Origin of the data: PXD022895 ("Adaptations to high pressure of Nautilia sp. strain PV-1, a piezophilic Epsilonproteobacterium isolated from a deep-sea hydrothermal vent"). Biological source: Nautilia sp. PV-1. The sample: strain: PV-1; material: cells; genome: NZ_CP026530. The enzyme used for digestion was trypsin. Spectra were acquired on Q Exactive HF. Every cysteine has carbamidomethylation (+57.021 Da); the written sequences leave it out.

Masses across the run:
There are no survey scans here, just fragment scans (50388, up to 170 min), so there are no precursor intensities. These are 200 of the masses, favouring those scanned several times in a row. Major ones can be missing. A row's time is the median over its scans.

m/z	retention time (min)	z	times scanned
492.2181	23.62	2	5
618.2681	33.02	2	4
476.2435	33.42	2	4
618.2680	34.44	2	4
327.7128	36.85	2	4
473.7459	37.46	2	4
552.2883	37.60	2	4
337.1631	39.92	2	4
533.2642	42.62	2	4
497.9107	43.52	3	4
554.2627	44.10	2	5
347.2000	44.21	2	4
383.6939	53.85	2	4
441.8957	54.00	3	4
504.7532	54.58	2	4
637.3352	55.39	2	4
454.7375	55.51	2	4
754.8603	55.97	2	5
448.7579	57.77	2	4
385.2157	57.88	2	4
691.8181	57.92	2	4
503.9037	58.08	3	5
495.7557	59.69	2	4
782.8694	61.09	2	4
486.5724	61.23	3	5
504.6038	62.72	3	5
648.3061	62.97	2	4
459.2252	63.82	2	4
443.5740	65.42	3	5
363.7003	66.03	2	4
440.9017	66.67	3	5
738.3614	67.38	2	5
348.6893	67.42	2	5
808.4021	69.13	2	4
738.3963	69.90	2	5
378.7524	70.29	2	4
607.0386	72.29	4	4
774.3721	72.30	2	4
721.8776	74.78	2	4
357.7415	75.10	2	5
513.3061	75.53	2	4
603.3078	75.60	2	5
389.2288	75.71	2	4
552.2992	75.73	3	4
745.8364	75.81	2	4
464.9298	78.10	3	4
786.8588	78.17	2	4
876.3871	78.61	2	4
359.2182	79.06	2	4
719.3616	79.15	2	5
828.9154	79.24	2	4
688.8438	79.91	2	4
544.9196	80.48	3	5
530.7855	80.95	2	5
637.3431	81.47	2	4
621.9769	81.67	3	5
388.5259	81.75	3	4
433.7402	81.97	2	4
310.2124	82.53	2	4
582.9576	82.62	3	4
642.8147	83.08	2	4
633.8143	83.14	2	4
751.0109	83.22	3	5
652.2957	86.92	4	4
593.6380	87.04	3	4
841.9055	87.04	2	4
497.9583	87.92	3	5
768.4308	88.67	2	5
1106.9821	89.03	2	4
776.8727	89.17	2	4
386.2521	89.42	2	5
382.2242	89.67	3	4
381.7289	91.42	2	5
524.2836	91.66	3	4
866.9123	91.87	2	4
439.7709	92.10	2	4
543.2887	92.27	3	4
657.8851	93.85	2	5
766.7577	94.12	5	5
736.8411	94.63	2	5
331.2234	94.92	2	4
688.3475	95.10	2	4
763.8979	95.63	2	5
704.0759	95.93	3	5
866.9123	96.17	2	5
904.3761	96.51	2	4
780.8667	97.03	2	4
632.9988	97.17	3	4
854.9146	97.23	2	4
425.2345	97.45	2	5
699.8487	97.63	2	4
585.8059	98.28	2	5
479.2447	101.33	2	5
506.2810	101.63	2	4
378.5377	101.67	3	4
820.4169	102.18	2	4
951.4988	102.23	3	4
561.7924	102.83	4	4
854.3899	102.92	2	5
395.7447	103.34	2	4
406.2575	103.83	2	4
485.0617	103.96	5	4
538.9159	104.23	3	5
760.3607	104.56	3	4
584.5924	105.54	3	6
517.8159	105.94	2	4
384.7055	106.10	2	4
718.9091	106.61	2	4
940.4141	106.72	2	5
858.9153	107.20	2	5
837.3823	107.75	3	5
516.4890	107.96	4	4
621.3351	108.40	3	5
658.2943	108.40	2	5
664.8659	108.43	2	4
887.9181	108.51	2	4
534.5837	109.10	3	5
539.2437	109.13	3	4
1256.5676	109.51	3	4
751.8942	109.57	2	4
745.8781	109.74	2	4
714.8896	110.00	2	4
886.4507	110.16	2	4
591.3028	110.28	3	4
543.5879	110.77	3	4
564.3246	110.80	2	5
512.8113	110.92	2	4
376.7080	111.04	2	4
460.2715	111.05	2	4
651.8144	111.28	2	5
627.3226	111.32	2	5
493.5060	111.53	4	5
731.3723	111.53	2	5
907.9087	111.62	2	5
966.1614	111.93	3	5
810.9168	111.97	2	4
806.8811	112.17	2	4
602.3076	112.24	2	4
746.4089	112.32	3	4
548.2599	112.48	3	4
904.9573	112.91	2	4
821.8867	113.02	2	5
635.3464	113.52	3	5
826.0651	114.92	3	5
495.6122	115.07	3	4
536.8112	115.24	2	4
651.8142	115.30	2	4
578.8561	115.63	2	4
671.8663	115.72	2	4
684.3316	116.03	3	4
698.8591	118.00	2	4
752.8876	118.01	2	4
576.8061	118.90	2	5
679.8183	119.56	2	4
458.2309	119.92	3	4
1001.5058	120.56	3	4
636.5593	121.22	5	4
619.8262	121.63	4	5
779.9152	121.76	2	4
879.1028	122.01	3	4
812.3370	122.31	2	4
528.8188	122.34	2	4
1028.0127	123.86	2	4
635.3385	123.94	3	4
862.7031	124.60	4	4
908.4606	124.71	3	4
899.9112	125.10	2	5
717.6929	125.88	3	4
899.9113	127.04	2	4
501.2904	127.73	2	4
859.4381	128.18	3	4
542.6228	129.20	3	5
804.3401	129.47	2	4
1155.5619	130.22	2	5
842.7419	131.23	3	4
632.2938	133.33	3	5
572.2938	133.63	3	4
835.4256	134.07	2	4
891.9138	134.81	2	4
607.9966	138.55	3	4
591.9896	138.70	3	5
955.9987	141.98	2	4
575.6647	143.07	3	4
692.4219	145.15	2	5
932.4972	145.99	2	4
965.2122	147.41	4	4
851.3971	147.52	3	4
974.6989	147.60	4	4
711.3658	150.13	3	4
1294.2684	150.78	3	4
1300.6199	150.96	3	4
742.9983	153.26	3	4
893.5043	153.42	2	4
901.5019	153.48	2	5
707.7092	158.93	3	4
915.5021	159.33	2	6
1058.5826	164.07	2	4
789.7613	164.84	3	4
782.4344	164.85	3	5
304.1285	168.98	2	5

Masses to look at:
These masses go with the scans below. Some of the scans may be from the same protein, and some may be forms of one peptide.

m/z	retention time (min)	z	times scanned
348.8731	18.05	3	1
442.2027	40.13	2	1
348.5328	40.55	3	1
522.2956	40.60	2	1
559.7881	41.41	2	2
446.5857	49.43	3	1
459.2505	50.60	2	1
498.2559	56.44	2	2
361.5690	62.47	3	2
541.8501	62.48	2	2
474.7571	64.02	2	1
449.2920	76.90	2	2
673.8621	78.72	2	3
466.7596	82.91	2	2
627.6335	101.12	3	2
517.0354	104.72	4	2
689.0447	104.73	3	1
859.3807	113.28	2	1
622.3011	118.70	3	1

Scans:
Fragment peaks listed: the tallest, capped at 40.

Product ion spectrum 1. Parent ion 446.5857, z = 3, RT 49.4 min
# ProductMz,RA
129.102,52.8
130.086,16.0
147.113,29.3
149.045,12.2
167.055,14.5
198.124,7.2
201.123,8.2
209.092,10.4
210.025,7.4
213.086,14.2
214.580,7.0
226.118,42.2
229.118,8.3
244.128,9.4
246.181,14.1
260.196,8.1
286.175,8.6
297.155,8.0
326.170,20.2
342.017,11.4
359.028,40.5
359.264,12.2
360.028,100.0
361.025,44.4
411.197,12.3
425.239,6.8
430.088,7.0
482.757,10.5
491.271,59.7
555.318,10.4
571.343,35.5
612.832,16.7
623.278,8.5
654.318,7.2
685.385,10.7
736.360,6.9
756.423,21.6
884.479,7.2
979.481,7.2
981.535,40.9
Sequence: IDKPQANPDLVK
Reliability: 99%
From: Translation initiation factor IF-2 (infB, B9L6E4, Nautilia profundicola)
Interpreted peaks:
y_1-H2O: 129.10
y_1-NH3: 130.09
y_1: 147.11
internal-PQ-CO: 198.12
a_2: 201.12
internal-PD: 213.09
internal-PQ: 226.12
b_2: 229.12
internal-DK: 244.13
y_2: 246.18
y_5++: 286.18
internal-PQA: 297.16
internal-PDL: 326.17
y_3: 359.26
internal-PQAN: 411.20
internal-PDLV: 425.24
y_9-NH3++: 482.76
y_9++: 491.27
y_10++: 555.32
y_5: 571.34
y_11++: 612.83
internal-PQANPD: 623.28
y_6: 685.39
y_7: 756.42
y_8: 884.48
b_9: 979.48
y_9: 981.54

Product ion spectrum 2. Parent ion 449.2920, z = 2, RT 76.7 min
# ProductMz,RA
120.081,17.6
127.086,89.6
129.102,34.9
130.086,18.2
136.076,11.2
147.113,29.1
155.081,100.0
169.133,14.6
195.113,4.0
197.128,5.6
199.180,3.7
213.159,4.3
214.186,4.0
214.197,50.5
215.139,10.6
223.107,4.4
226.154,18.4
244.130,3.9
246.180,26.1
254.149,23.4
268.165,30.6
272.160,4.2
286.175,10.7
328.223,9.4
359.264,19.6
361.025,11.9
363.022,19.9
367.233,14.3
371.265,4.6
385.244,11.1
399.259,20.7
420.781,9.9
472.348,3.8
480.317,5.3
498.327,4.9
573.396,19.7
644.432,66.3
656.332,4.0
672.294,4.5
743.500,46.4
Sequence: GPVATIIVK
Reliability: 99%
From: Translation initiation factor IF-2 (infB, B9L6E4, Nautilia profundicola)
Interpreted peaks:
a_2: 127.09
y_1-H2O: 129.10
y_1-NH3: 130.09
y_1: 147.11
b_2: 155.08
internal-PV-CO: 169.13
internal-PV: 197.13
internal-IV: 213.16
internal-TI: 215.14
a_3: 226.15
y_2: 246.18
b_3: 254.15
internal-PVA: 268.17
internal-VAT: 272.16
internal-ATI: 286.18
internal-TII: 328.22
y_3: 359.26
internal-VATI: 385.24
internal-ATII: 399.26
y_8++: 420.78
y_4: 472.35
y_5: 573.40
y_6: 644.43
y_7: 743.50

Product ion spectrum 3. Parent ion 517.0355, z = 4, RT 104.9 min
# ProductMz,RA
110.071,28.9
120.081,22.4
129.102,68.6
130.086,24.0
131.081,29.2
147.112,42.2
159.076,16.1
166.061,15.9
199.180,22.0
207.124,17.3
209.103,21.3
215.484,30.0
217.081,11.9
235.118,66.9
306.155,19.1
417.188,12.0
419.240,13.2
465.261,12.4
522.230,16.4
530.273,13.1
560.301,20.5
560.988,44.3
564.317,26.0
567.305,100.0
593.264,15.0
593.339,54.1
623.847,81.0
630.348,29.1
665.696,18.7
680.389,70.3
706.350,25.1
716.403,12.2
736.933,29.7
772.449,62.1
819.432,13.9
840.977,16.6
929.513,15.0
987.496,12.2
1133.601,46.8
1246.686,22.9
Sequence: ASEPHAIILGFNVRPTSGAK
Reliability: 99%
From: Translation initiation factor IF-2 (infB, B9L6E4, Nautilia profundicola)
Interpreted peaks:
imm. H: 110.07
imm. F: 120.08
y_1-H2O: 129.10
y_1-NH3: 130.09
a_2: 131.08
y_1: 147.11
b_2: 159.08
internal-PH-CO: 207.12
internal-HA: 209.10
internal-SE: 217.08
internal-PH: 235.12
internal-PHA: 306.16
internal-PHAI: 419.24
y_9++: 465.26
b_5: 522.23
y_6: 560.30
y_16+++: 560.99
y_11++: 567.31
b_6: 593.26
y_17+++: 593.34
y_12++: 623.85
y_13++: 680.39
b_7: 706.35
y_7: 716.40
y_14++: 736.93
y_15++: 772.45
b_8: 819.43
y_16++: 840.98
y_9: 929.51
y_11: 1133.60
y_12: 1246.69

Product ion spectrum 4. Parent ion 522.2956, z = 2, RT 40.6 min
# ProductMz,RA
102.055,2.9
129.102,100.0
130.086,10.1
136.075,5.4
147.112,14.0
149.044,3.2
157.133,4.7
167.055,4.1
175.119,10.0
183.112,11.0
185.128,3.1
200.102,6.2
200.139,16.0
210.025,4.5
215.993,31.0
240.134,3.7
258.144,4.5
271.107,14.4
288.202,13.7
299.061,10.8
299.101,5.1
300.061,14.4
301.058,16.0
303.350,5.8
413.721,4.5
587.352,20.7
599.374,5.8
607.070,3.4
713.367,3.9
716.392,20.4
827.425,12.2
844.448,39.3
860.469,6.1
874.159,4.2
Sequence: AKQEGIEIR
Reliability: 99%
From: Translation initiation factor IF-2 (infB, B9L6E4, Nautilia profundicola)
Interpreted peaks:
imm. E: 102.06
y_1: 175.12
b_2-NH3: 183.11
b_2: 200.14
y_2: 288.20
y_7-H2O++: 413.72
y_5: 587.35
y_6: 716.39
y_7-NH3: 827.43
y_7: 844.45

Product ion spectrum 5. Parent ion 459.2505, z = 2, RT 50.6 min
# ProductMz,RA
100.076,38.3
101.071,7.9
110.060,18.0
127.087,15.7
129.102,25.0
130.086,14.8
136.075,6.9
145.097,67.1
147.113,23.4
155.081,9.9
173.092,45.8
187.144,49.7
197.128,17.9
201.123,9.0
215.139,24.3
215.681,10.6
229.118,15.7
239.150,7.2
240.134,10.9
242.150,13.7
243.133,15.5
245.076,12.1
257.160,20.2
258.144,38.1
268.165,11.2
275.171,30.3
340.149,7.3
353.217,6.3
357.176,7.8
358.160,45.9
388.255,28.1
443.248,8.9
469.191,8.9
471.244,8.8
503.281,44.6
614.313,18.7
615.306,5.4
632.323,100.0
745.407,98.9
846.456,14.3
Sequence: ATLEDLQK
Reliability: 99%
From: Translation initiation factor IF-2 (infB, B9L6E4, Nautilia profundicola)
Interpreted peaks:
imm. Q: 101.07
y_1-H2O: 129.10
y_1-NH3: 130.09
a_2: 145.10
y_1: 147.11
b_2-H2O: 155.08
b_2: 173.09
internal-TL-CO: 187.14
internal-TL-H2O: 197.13
internal-DL-CO: 201.12
internal-TL: 215.14
internal-DL: 229.12
internal-LQ: 242.15
internal-LE: 243.13
internal-ED: 245.08
y_2-H2O: 257.16
y_2-NH3: 258.14
b_3-H2O: 268.17
y_2: 275.17
internal-LED-H2O: 340.15
internal-DLQ: 357.18
internal-LED: 358.16
y_3: 388.26
internal-LEDL: 471.24
y_4: 503.28
y_5-H2O: 614.31
y_5: 632.32
y_6: 745.41
y_7: 846.46

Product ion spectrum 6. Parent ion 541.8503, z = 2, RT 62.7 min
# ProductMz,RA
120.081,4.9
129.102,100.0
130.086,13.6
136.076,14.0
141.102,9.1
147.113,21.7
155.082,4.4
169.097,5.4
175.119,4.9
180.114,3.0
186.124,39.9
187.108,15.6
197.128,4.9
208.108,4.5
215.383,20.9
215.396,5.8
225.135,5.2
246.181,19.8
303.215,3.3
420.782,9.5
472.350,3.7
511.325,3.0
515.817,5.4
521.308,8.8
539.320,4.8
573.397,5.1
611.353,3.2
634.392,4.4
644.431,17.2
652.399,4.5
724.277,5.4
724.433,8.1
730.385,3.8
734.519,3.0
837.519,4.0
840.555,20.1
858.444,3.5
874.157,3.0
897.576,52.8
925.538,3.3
Against scan 2, the neutral mass is about 185.12 Da heavier. The peaks in common include that scan's y_1, y_2, y_4, y_5, y_6 and y_8++.
Sequence: GKGPVATIIVK
Reliability: 99%
From: Translation initiation factor IF-2 (infB, B9L6E4, Nautilia profundicola)
Interpreted peaks:
y_1-H2O: 129.10
y_1-NH3: 130.09
y_1: 147.11
internal-GP: 155.08
b_2-NH3: 169.10
b_2: 186.12
internal-PV: 197.13
b_3-H2O: 225.14
y_2: 246.18
y_8++: 420.78
y_4: 472.35
y_5: 573.40
b_7: 611.35
y_6: 644.43
b_8: 724.43
b_9: 837.52
y_8: 840.56
y_9: 897.58

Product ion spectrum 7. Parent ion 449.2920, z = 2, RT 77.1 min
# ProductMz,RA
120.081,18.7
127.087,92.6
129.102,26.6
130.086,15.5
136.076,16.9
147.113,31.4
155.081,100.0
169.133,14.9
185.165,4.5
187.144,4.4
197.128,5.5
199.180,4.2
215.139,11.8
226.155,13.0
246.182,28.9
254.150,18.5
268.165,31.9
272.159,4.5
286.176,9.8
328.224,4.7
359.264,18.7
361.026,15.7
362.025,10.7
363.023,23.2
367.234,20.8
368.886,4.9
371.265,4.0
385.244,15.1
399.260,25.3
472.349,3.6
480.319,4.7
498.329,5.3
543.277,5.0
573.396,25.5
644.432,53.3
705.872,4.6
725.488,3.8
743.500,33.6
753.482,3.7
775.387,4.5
The same precursor as scan 2 and at about the same time. The peaks in common include that scan's b_3, y_1, y_2, y_3, y_4, y_5, y_6 and y_7.
Sequence: GPVATIIVK
Reliability: 99%
From: Translation initiation factor IF-2 (infB, B9L6E4, Nautilia profundicola)
Interpreted peaks:
a_2: 127.09
y_1-H2O: 129.10
y_1-NH3: 130.09
y_1: 147.11
b_2: 155.08
internal-PV-CO: 169.13
internal-TI-CO: 187.14
internal-PV: 197.13
internal-TI: 215.14
a_3: 226.16
y_2: 246.18
b_3: 254.15
internal-PVA: 268.17
internal-VAT: 272.16
internal-ATI: 286.18
internal-TII: 328.22
y_3: 359.26
internal-VATI: 385.24
internal-ATII: 399.26
y_4: 472.35
y_5: 573.40
y_6: 644.43
y_7-H2O: 725.49
y_7: 743.50

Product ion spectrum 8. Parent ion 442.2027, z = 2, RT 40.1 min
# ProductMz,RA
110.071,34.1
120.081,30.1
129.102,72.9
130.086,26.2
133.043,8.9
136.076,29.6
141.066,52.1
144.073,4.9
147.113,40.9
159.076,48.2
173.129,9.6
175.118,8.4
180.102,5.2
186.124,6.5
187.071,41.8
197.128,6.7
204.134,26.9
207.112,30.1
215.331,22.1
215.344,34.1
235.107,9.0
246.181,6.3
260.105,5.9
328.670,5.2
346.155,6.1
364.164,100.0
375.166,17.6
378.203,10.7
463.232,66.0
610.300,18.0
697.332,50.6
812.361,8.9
Sequence: ADSFVCGK
Reliability: 99%
From: Translation initiation factor IF-2 (infB, B9L6E4, Nautilia profundicola)
Interpreted peaks:
imm. F: 120.08
y_1-H2O: 129.10
y_1-NH3: 130.09
imm. C(cam): 133.04
y_1: 147.11
a_2: 159.08
y_2-H2O: 186.12
b_2: 187.07
y_2: 204.13
internal-SF-CO: 207.11
internal-SF: 235.11
internal-VC: 260.11
y_3-H2O: 346.16
y_3: 364.16
y_4: 463.23
y_5: 610.30
y_6: 697.33
y_7: 812.36

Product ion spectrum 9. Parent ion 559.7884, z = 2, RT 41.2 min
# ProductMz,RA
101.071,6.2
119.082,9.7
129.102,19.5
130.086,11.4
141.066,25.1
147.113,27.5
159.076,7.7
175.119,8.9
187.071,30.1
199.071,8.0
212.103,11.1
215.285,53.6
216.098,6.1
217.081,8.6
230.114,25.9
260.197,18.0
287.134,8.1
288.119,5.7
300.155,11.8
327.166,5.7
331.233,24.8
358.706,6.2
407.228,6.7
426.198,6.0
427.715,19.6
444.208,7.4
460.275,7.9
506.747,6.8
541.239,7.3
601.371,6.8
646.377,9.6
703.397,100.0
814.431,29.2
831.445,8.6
Sequence: ADTQGSVEAIK
Reliability: 99%
From: Translation initiation factor IF-2 (infB, B9L6E4, Nautilia profundicola)
Interpreted peaks:
imm. Q: 101.07
y_1-H2O: 129.10
y_1-NH3: 130.09
y_1: 147.11
a_2: 159.08
b_2: 187.07
internal-DT-H2O: 199.07
internal-TQ-H2O: 212.10
internal-DT: 217.08
internal-TQ: 230.11
y_2: 260.20
internal-TQG: 287.13
b_3: 288.12
internal-VEA: 300.16
y_3: 331.23
y_8-H2O++: 407.23
y_4: 460.28
y_6: 646.38
y_7: 703.40
y_8-NH3: 814.43

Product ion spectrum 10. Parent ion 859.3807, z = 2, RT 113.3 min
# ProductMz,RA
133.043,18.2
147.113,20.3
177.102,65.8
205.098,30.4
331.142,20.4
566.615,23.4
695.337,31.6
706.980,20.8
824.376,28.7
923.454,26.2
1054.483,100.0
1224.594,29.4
Sequence: GFECGIMVEGYNDVK
Reliability: 99%
From: Translation initiation factor IF-2 (infB, B9L6E4, Nautilia profundicola)
Interpreted peaks:
imm. C(cam): 133.04
y_1: 147.11
a_2: 177.10
b_2: 205.10
internal-CGI: 331.14
y_6: 695.34
y_7: 824.38
y_8: 923.45
y_9: 1054.48
y_11: 1224.59

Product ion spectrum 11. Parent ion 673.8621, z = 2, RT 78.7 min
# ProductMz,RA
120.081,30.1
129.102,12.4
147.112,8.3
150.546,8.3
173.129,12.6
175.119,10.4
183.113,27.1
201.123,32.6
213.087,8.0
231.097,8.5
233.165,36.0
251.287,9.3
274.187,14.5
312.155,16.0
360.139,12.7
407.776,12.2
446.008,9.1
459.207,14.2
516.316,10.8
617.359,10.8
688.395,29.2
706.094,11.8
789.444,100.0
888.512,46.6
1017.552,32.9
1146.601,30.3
Sequence: VTEEVTATIEVR
Reliability: 99%
From: Translation initiation factor IF-2 (infB, B9L6E4, Nautilia profundicola)
Interpreted peaks:
a_2: 173.13
y_1: 175.12
b_2-H2O: 183.11
b_2: 201.12
internal-TE-H2O: 213.09
internal-TE: 231.10
y_2: 274.19
b_3-H2O: 312.16
internal-TEE: 360.14
b_4: 459.21
y_4: 516.32
y_5: 617.36
y_6: 688.40
y_7: 789.44
y_8: 888.51
y_9: 1017.55
y_10: 1146.60

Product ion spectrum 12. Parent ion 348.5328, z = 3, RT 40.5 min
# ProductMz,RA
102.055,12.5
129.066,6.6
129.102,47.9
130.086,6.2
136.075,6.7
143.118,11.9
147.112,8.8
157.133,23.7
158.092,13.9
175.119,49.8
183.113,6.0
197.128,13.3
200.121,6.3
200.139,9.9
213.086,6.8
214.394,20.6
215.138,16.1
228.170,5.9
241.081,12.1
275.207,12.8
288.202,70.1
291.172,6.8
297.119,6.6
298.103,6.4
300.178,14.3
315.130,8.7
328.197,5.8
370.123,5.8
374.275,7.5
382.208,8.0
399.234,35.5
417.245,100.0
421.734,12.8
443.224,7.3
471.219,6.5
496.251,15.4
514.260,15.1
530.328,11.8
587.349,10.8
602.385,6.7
The same neutral mass as scan 4, at another charge and at about the same time. Shared peaks include scan 4's b_2, y_1, y_2 and y_5.
Sequence: AKQEGIEIR
Reliability: 99%
From: Translation initiation factor IF-2 (infB, B9L6E4, Nautilia profundicola)
Interpreted peaks:
imm. E: 102.06
y_1-NH3: 158.09
y_1: 175.12
b_2-NH3: 183.11
y_3-H2O++: 200.12
b_2: 200.14
y_2: 288.20
internal-QEG-H2O: 297.12
internal-QEG: 315.13
b_3: 328.20
y_3-H2O: 399.23
y_3: 417.25
internal-KQEG: 443.22
b_5-H2O: 496.25
b_5: 514.26
y_4: 530.33
y_5: 587.35

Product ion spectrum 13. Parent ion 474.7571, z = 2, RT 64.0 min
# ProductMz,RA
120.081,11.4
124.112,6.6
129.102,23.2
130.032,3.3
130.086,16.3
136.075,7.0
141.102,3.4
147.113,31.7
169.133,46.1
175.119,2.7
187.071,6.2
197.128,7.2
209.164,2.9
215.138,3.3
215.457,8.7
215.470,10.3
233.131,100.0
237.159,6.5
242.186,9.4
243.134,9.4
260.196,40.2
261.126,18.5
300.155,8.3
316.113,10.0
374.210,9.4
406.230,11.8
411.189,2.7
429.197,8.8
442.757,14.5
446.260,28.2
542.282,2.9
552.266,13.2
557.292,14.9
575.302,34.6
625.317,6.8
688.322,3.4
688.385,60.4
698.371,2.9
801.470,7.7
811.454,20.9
Sequence: M[Oxidation]ILEGELK
Reliability: 99%
From: Translation initiation factor IF-2 (infB, B9L6E4, Nautilia profundicola)
Interpreted peaks:
y_1-H2O: 129.10
y_1-NH3: 130.09
y_1: 147.11
internal-EG: 187.07
b_2-CH4SO: 197.13
internal-LE-CO: 215.14
a_2: 233.13
y_2-H2O: 242.19
internal-LE: 243.13
y_2: 260.20
b_2: 261.13
internal-LEG: 300.16
internal-EGE: 316.11
b_3: 374.21
internal-LEGE: 429.20
precursor-CH4SO++: 442.76
y_4: 446.26
y_5-H2O: 557.29
y_5: 575.30
b_6-CH4SO: 625.32
y_6: 688.39
y_7: 801.47

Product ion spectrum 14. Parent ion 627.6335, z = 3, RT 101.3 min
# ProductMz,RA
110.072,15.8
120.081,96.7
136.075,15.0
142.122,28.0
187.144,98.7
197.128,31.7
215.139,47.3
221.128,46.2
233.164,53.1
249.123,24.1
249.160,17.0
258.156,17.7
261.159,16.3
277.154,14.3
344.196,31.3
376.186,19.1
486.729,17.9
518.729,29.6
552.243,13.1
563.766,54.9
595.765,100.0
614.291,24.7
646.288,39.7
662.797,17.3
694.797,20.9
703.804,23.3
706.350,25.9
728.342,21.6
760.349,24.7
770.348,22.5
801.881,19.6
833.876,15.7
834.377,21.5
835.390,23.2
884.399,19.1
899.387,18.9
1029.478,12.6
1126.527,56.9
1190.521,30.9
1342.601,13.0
Sequence: ITFIDTPGHEAFTEM[Oxidation]R
Reliability: 99%
From: Translation initiation factor IF-2 (infB, B9L6E4, Nautilia profundicola)
Interpreted peaks:
imm. H: 110.07
imm. F: 120.08
a_2: 187.14
b_2-H2O: 197.13
b_2: 215.14
internal-TF-CO: 221.13
internal-FI-CO: 233.16
internal-TF: 249.12
y_2-CH4SO: 258.16
internal-FI: 261.16
b_3-H2O: 344.20
internal-FID: 376.19
y_8-CH4SO++: 486.73
y_8++: 518.73
y_4: 552.24
y_10-CH4SO++: 563.77
y_10++: 595.77
y_11-CH4SO++: 614.29
y_11++: 646.29
y_12-H2O++: 694.80
y_12++: 703.80
y_6-CH4SO: 706.35
y_13-CH4SO++: 728.34
y_13++: 760.35
y_6: 770.35
y_14-CH4SO++: 801.88
y_14++: 833.88
y_14++ iso1: 834.38
y_7-CH4SO: 835.39
y_15++: 884.40
y_7: 899.39
y_9-CH4SO: 1029.48
y_10-CH4SO: 1126.53
y_10: 1190.52
y_12-CH4SO: 1342.60

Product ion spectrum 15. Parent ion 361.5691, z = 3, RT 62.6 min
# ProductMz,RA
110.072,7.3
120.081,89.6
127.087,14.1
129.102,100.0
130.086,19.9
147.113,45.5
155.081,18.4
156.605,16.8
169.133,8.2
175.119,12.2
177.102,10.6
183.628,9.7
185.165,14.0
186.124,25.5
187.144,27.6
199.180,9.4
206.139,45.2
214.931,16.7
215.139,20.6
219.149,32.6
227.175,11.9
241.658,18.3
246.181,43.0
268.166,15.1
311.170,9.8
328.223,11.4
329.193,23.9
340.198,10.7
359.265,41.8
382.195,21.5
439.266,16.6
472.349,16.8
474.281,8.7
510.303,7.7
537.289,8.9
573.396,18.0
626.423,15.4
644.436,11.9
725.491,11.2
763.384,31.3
Same neutral mass as scan 6, in a different charge state and at about the same time. The peaks in common include that scan's b_2, y_1, y_2, y_4, y_5 and y_6.
Sequence: GKGPVATIIVK
Reliability: 99%
From: Translation initiation factor IF-2 (infB, B9L6E4, Nautilia profundicola)
Interpreted peaks:
y_1-H2O: 129.10
y_1-NH3: 130.09
y_1: 147.11
b_2: 186.12
y_2: 246.18
internal-PVA: 268.17
internal-TII: 328.22
b_4: 340.20
y_3: 359.27
b_5: 439.27
y_4: 472.35
b_6: 510.30
y_5: 573.40
y_6-H2O: 626.42
y_6: 644.44
y_7-H2O: 725.49

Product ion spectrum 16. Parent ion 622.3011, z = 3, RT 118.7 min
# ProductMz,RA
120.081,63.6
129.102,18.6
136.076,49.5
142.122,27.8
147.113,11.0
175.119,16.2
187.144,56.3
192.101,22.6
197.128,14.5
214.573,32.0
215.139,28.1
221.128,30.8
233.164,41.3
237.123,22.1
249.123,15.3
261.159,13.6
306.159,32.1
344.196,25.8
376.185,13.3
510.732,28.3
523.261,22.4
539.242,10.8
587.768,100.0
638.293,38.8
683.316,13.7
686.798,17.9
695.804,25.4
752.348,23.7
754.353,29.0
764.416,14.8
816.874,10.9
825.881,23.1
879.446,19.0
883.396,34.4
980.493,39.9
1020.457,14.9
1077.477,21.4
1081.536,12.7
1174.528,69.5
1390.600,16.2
Compared with scan 14, the neutral mass is about 16.00 Da lighter. The peaks in common include that scan's b_2. Shifted by that mass, divided by the ion's charge: that scan's y_6 to 754.35, y_7 to 883.40, y_8++ to 510.73, y_10 to 1174.53, y_10++ to 587.77.
Sequence: ITFIDTPGHEAFTEMR
Reliability: 99%
From: Translation initiation factor IF-2 (infB, B9L6E4, Nautilia profundicola)
Interpreted peaks:
imm. F: 120.08
y_1: 175.12
a_2: 187.14
b_2-H2O: 197.13
b_2: 215.14
internal-TF-CO: 221.13
internal-FI-CO: 233.16
internal-TF: 249.12
internal-FI: 261.16
y_2: 306.16
b_3-H2O: 344.20
internal-FID: 376.19
y_8++: 510.73
y_9++: 539.24
y_10++: 587.77
y_11++: 638.29
y_5: 683.32
y_12-H2O++: 686.80
y_12++: 695.80
y_13++: 752.35
y_6: 754.35
y_14-H2O++: 816.87
y_14++: 825.88
y_7: 883.40
y_8: 1020.46
y_9: 1077.48
y_10: 1174.53
y_12: 1390.60

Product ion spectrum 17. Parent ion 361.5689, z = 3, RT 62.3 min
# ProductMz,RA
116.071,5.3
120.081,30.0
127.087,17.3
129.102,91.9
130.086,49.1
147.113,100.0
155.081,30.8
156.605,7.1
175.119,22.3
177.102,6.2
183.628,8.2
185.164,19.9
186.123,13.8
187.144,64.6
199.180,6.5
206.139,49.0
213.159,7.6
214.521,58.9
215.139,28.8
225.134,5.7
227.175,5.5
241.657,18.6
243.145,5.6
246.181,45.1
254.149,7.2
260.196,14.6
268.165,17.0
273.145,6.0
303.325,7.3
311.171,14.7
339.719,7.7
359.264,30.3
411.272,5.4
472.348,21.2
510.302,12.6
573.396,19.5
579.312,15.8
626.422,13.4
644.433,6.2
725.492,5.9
Same precursor as scan 15 and at about the same time. Recurring here: that scan's b_2, b_6, y_1, y_2, y_3, y_4, y_5 and y_6.
Sequence: GKGPVATIIVK
Reliability: 99%
From: Translation initiation factor IF-2 (infB, B9L6E4, Nautilia profundicola)
Interpreted peaks:
y_1-H2O: 129.10
y_1-NH3: 130.09
y_1: 147.11
b_2: 186.12
b_3-H2O: 225.13
b_3: 243.15
y_2: 246.18
internal-GPV: 254.15
internal-PVA: 268.17
y_3: 359.26
y_4: 472.35
b_6: 510.30
y_5: 573.40
y_6-H2O: 626.42
y_6: 644.43
y_7-H2O: 725.49

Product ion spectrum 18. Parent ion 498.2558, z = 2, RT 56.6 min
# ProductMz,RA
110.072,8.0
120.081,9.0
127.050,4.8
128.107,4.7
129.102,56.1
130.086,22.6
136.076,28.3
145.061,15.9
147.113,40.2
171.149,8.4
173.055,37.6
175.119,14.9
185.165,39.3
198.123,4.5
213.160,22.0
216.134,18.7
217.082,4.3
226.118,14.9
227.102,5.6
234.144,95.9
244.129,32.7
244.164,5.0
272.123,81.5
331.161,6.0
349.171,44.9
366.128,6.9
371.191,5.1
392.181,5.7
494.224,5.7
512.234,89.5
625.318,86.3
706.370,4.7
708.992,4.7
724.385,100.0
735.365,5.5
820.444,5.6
Sequence: DGVVIYDSK
Reliability: 99%
From: Translation initiation factor IF-2 (infB, B9L6E4, Nautilia profundicola)
Interpreted peaks:
y_1-H2O: 129.10
y_1-NH3: 130.09
imm. Y: 136.08
a_2: 145.06
y_1: 147.11
b_2: 173.06
internal-VI-CO: 185.17
internal-VI: 213.16
y_2-H2O: 216.13
y_2: 234.14
a_3: 244.13
b_3: 272.12
y_3-H2O: 331.16
y_3: 349.17
internal-YDS: 366.13
b_4: 371.19
internal-IYD: 392.18
y_4-H2O: 494.22
y_4: 512.23
y_5: 625.32
y_6-H2O: 706.37
y_6: 724.39

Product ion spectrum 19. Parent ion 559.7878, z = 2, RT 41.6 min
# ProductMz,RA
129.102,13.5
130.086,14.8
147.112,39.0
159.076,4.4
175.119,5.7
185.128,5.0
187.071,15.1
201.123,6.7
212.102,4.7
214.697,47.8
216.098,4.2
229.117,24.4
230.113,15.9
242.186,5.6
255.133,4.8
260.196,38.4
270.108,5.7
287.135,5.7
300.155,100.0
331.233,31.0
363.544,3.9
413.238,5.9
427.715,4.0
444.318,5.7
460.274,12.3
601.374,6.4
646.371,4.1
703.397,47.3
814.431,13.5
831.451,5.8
The same precursor as scan 9 and at about the same time. Recurring here: that scan's b_2, y_1, y_2, y_3, y_4, y_6 and y_7.
Sequence: ADTQGSVEAIK
Reliability: 99%
From: Translation initiation factor IF-2 (infB, B9L6E4, Nautilia profundicola)
Interpreted peaks:
y_1-H2O: 129.10
y_1-NH3: 130.09
y_1: 147.11
a_2: 159.08
internal-AI: 185.13
b_2: 187.07
internal-VE-CO: 201.12
internal-TQ-H2O: 212.10
internal-VE: 229.12
internal-TQ: 230.11
y_2-H2O: 242.19
y_2: 260.20
b_3-H2O: 270.11
internal-TQG: 287.14
internal-VEA: 300.16
y_3: 331.23
internal-VEAI: 413.24
y_4: 460.27
y_6: 646.37
y_7: 703.40
y_8-NH3: 814.43
y_8: 831.45

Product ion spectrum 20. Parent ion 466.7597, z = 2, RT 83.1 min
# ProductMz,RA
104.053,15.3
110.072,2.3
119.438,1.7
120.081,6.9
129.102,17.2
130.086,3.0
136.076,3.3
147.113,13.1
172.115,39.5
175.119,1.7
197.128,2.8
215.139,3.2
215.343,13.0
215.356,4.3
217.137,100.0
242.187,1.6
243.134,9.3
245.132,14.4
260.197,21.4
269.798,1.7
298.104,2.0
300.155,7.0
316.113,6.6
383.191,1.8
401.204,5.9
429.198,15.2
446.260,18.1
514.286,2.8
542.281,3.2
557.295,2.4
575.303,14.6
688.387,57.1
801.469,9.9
Against scan 13, the neutral mass is about 15.99 Da lighter. Shared peaks include that scan's y_1, y_2, y_4, y_5, y_6 and y_7. Shifted by that mass: that scan's b_2 to 245.13.
Sequence: MILEGELK
Reliability: 99%
From: Translation initiation factor IF-2 (infB, B9L6E4, Nautilia profundicola)
Interpreted peaks:
imm. M: 104.05
y_1-H2O: 129.10
y_1-NH3: 130.09
y_1: 147.11
internal-LE-CO: 215.14
a_2: 217.14
y_2-H2O: 242.19
internal-LE: 243.13
b_2: 245.13
y_2: 260.20
internal-EGE-H2O: 298.10
internal-LEG: 300.16
internal-EGE: 316.11
internal-LEGE: 429.20
y_4: 446.26
y_5-H2O: 557.30
y_5: 575.30
y_6: 688.39
y_7: 801.47

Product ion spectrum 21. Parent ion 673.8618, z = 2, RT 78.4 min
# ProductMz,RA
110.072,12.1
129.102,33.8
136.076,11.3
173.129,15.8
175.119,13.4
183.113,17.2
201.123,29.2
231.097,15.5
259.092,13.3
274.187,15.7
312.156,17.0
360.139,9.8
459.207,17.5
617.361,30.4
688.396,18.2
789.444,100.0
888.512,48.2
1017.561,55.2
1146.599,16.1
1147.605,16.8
The same precursor as scan 11 and at about the same time. The peaks in common include scan 11's y_1, y_2, y_5, y_6, y_7, y_8, y_9 and y_10.
Sequence: VTEEVTATIEVR
Reliability: 99%
From: Translation initiation factor IF-2 (infB, B9L6E4, Nautilia profundicola)
Interpreted peaks:
a_2: 173.13
y_1: 175.12
b_2-H2O: 183.11
b_2: 201.12
internal-TE: 231.10
internal-EE: 259.09
y_2: 274.19
b_3-H2O: 312.16
internal-TEE: 360.14
b_4: 459.21
y_5: 617.36
y_6: 688.40
y_7: 789.44
y_8: 888.51
y_9: 1017.56
y_10: 1146.60
y_10 iso1: 1147.61

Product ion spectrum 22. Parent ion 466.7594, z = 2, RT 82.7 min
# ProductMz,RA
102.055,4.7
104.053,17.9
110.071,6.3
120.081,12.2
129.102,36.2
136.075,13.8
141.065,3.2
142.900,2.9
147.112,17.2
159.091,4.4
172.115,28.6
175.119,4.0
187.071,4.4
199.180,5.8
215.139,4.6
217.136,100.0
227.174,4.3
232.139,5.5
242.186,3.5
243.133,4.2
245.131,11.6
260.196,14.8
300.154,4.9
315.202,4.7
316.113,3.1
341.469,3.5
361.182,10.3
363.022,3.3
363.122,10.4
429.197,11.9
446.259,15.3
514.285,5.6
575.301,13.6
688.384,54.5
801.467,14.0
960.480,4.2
The same precursor as scan 20 and at about the same time. The peaks in common include scan 20's b_2, y_1, y_2, y_4, y_5, y_6 and y_7.
Sequence: MILEGELK
Reliability: 99%
From: Translation initiation factor IF-2 (infB, B9L6E4, Nautilia profundicola)
Interpreted peaks:
imm. E: 102.06
imm. M: 104.05
y_1-H2O: 129.10
y_1: 147.11
internal-EG: 187.07
internal-IL-CO: 199.18
internal-LE-CO: 215.14
a_2: 217.14
internal-IL: 227.17
y_2-H2O: 242.19
internal-LE: 243.13
b_2: 245.13
y_2: 260.20
internal-LEG: 300.15
internal-EGE: 316.11
internal-LEGE: 429.20
y_4: 446.26
y_5: 575.30
y_6: 688.38
y_7: 801.47

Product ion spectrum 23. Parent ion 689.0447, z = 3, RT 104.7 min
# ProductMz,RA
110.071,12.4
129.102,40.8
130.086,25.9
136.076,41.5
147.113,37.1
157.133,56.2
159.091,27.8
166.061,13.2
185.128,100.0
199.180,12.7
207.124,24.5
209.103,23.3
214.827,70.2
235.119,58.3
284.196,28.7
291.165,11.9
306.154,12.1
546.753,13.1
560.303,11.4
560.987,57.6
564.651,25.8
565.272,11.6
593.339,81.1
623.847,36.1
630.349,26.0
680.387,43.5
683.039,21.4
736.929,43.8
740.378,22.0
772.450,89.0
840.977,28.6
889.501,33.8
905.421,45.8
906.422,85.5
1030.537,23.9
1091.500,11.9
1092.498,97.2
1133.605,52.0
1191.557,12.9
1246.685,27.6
The same neutral mass as scan 3, at another charge and at about the same time. The peaks in common include that scan's y_11, y_12, y_12++, y_13++, y_14++, y_15++, y_16++ and y_17+++.
Sequence: ASEPHAIILGFNVRPTSGAK
Reliability: 90%
From: Translation initiation factor IF-2 (infB, B9L6E4, Nautilia profundicola)
Interpreted peaks:
imm. H: 110.07
y_1-H2O: 129.10
y_1-NH3: 130.09
y_1: 147.11
internal-ILG: 284.20
internal-PHA: 306.15
y_6: 560.30
y_17+++: 593.34
y_12++: 623.85
y_13++: 680.39
precursor-H2O+++: 683.04
y_14++: 736.93
y_15++: 772.45
y_16++: 840.98
y_17++: 889.50
y_11: 1133.61
y_12: 1246.69

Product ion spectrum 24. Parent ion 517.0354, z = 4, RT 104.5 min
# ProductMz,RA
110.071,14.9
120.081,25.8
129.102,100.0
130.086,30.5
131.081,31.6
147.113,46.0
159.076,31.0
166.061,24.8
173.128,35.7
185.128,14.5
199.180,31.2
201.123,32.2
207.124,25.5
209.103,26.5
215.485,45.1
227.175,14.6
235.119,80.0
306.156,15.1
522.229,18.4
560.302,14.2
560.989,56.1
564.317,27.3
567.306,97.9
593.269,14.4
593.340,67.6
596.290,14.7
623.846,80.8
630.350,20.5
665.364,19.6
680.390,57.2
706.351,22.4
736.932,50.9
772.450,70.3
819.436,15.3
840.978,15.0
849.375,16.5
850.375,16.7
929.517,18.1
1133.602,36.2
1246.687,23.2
The same neutral mass as scan 23, in a different charge state and at about the same time. Recurring here: that scan's y_11, y_12, y_12++, y_13++, y_14++, y_15++, y_16++ and y_17+++.
Sequence: ASEPHAIILGFNVRPTSGAK
Reliability: 99%
From: Translation initiation factor IF-2 (infB, B9L6E4, Nautilia profundicola)
Interpreted peaks:
imm. H: 110.07
imm. F: 120.08
y_1-H2O: 129.10
y_1-NH3: 130.09
a_2: 131.08
y_1: 147.11
b_2: 159.08
internal-AI: 185.13
internal-II-CO: 199.18
y_2-NH3: 201.12
internal-PH-CO: 207.12
internal-HA: 209.10
internal-II: 227.18
internal-PH: 235.12
internal-PHA: 306.16
b_5: 522.23
y_6: 560.30
y_16+++: 560.99
y_11++: 567.31
b_6: 593.27
y_17+++: 593.34
y_12++: 623.85
y_19+++: 665.36
y_13++: 680.39
b_7: 706.35
y_14++: 736.93
y_15++: 772.45
b_8: 819.44
y_16++: 840.98
y_9: 929.52
y_11: 1133.60
y_12: 1246.69

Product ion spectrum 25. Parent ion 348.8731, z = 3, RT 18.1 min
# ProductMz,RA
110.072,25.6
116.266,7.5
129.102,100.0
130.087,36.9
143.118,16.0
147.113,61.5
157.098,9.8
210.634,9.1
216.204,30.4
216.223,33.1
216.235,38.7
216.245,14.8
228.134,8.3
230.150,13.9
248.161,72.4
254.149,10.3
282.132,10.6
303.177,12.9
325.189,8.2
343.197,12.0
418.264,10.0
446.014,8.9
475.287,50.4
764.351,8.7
Sequence: KKPSEGGITK
Reliability: 99%
From: Translation initiation factor IF-2 (infB, B9L6E4, Nautilia profundicola)
Interpreted peaks:
b_2++: 129.10
y_1-NH3: 130.09
y_1: 147.11
internal-GGI: 228.13
y_2-H2O: 230.15
y_2: 248.16
precursor-NH3+++: 343.20
y_4: 418.26
y_5: 475.29

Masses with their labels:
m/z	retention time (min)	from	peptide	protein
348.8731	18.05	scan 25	KKPSEGGITK	infB
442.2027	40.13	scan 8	ADSFVCGK	infB
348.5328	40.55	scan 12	AKQEGIEIR	infB
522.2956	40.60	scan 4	AKQEGIEIR	infB
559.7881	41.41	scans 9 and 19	ADTQGSVEAIK	infB
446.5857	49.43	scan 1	IDKPQANPDLVK	infB
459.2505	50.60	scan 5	ATLEDLQK	infB
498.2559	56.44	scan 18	DGVVIYDSK	infB
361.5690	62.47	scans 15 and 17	GKGPVATIIVK	infB
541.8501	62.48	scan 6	GKGPVATIIVK	infB
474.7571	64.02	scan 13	M[Oxidation]ILEGELK	infB
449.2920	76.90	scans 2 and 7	GPVATIIVK	infB
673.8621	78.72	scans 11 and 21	VTEEVTATIEVR	infB
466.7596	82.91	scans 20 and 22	MILEGELK	infB
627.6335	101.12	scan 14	ITFIDTPGHEAFTEM[Oxidation]R	infB
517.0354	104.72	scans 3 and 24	ASEPHAIILGFNVRPTSGAK	infB
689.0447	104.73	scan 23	ASEPHAIILGFNVRPTSGAK	infB
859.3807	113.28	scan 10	GFECGIMVEGYNDVK	infB
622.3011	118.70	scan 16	ITFIDTPGHEAFTEMR	infB

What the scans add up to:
- Scans 1, 2, 3, 4, 5, 6, 7, 8, 9, 10, 11, 12, 13, 14, 15, 16, 17, 18, 19, 20, 21, 22, 23, 24 and 25: 14 peptides of Translation initiation factor IF-2 (infB, B9L6E4, Nautilia profundicola). These scans cover residues 201-210, 362-377, 422-433, 499-509, 516-523, 594-609, 617-627, 660-679, 682-690, 714-725, 757-765 and 782-796 of its 815 residues.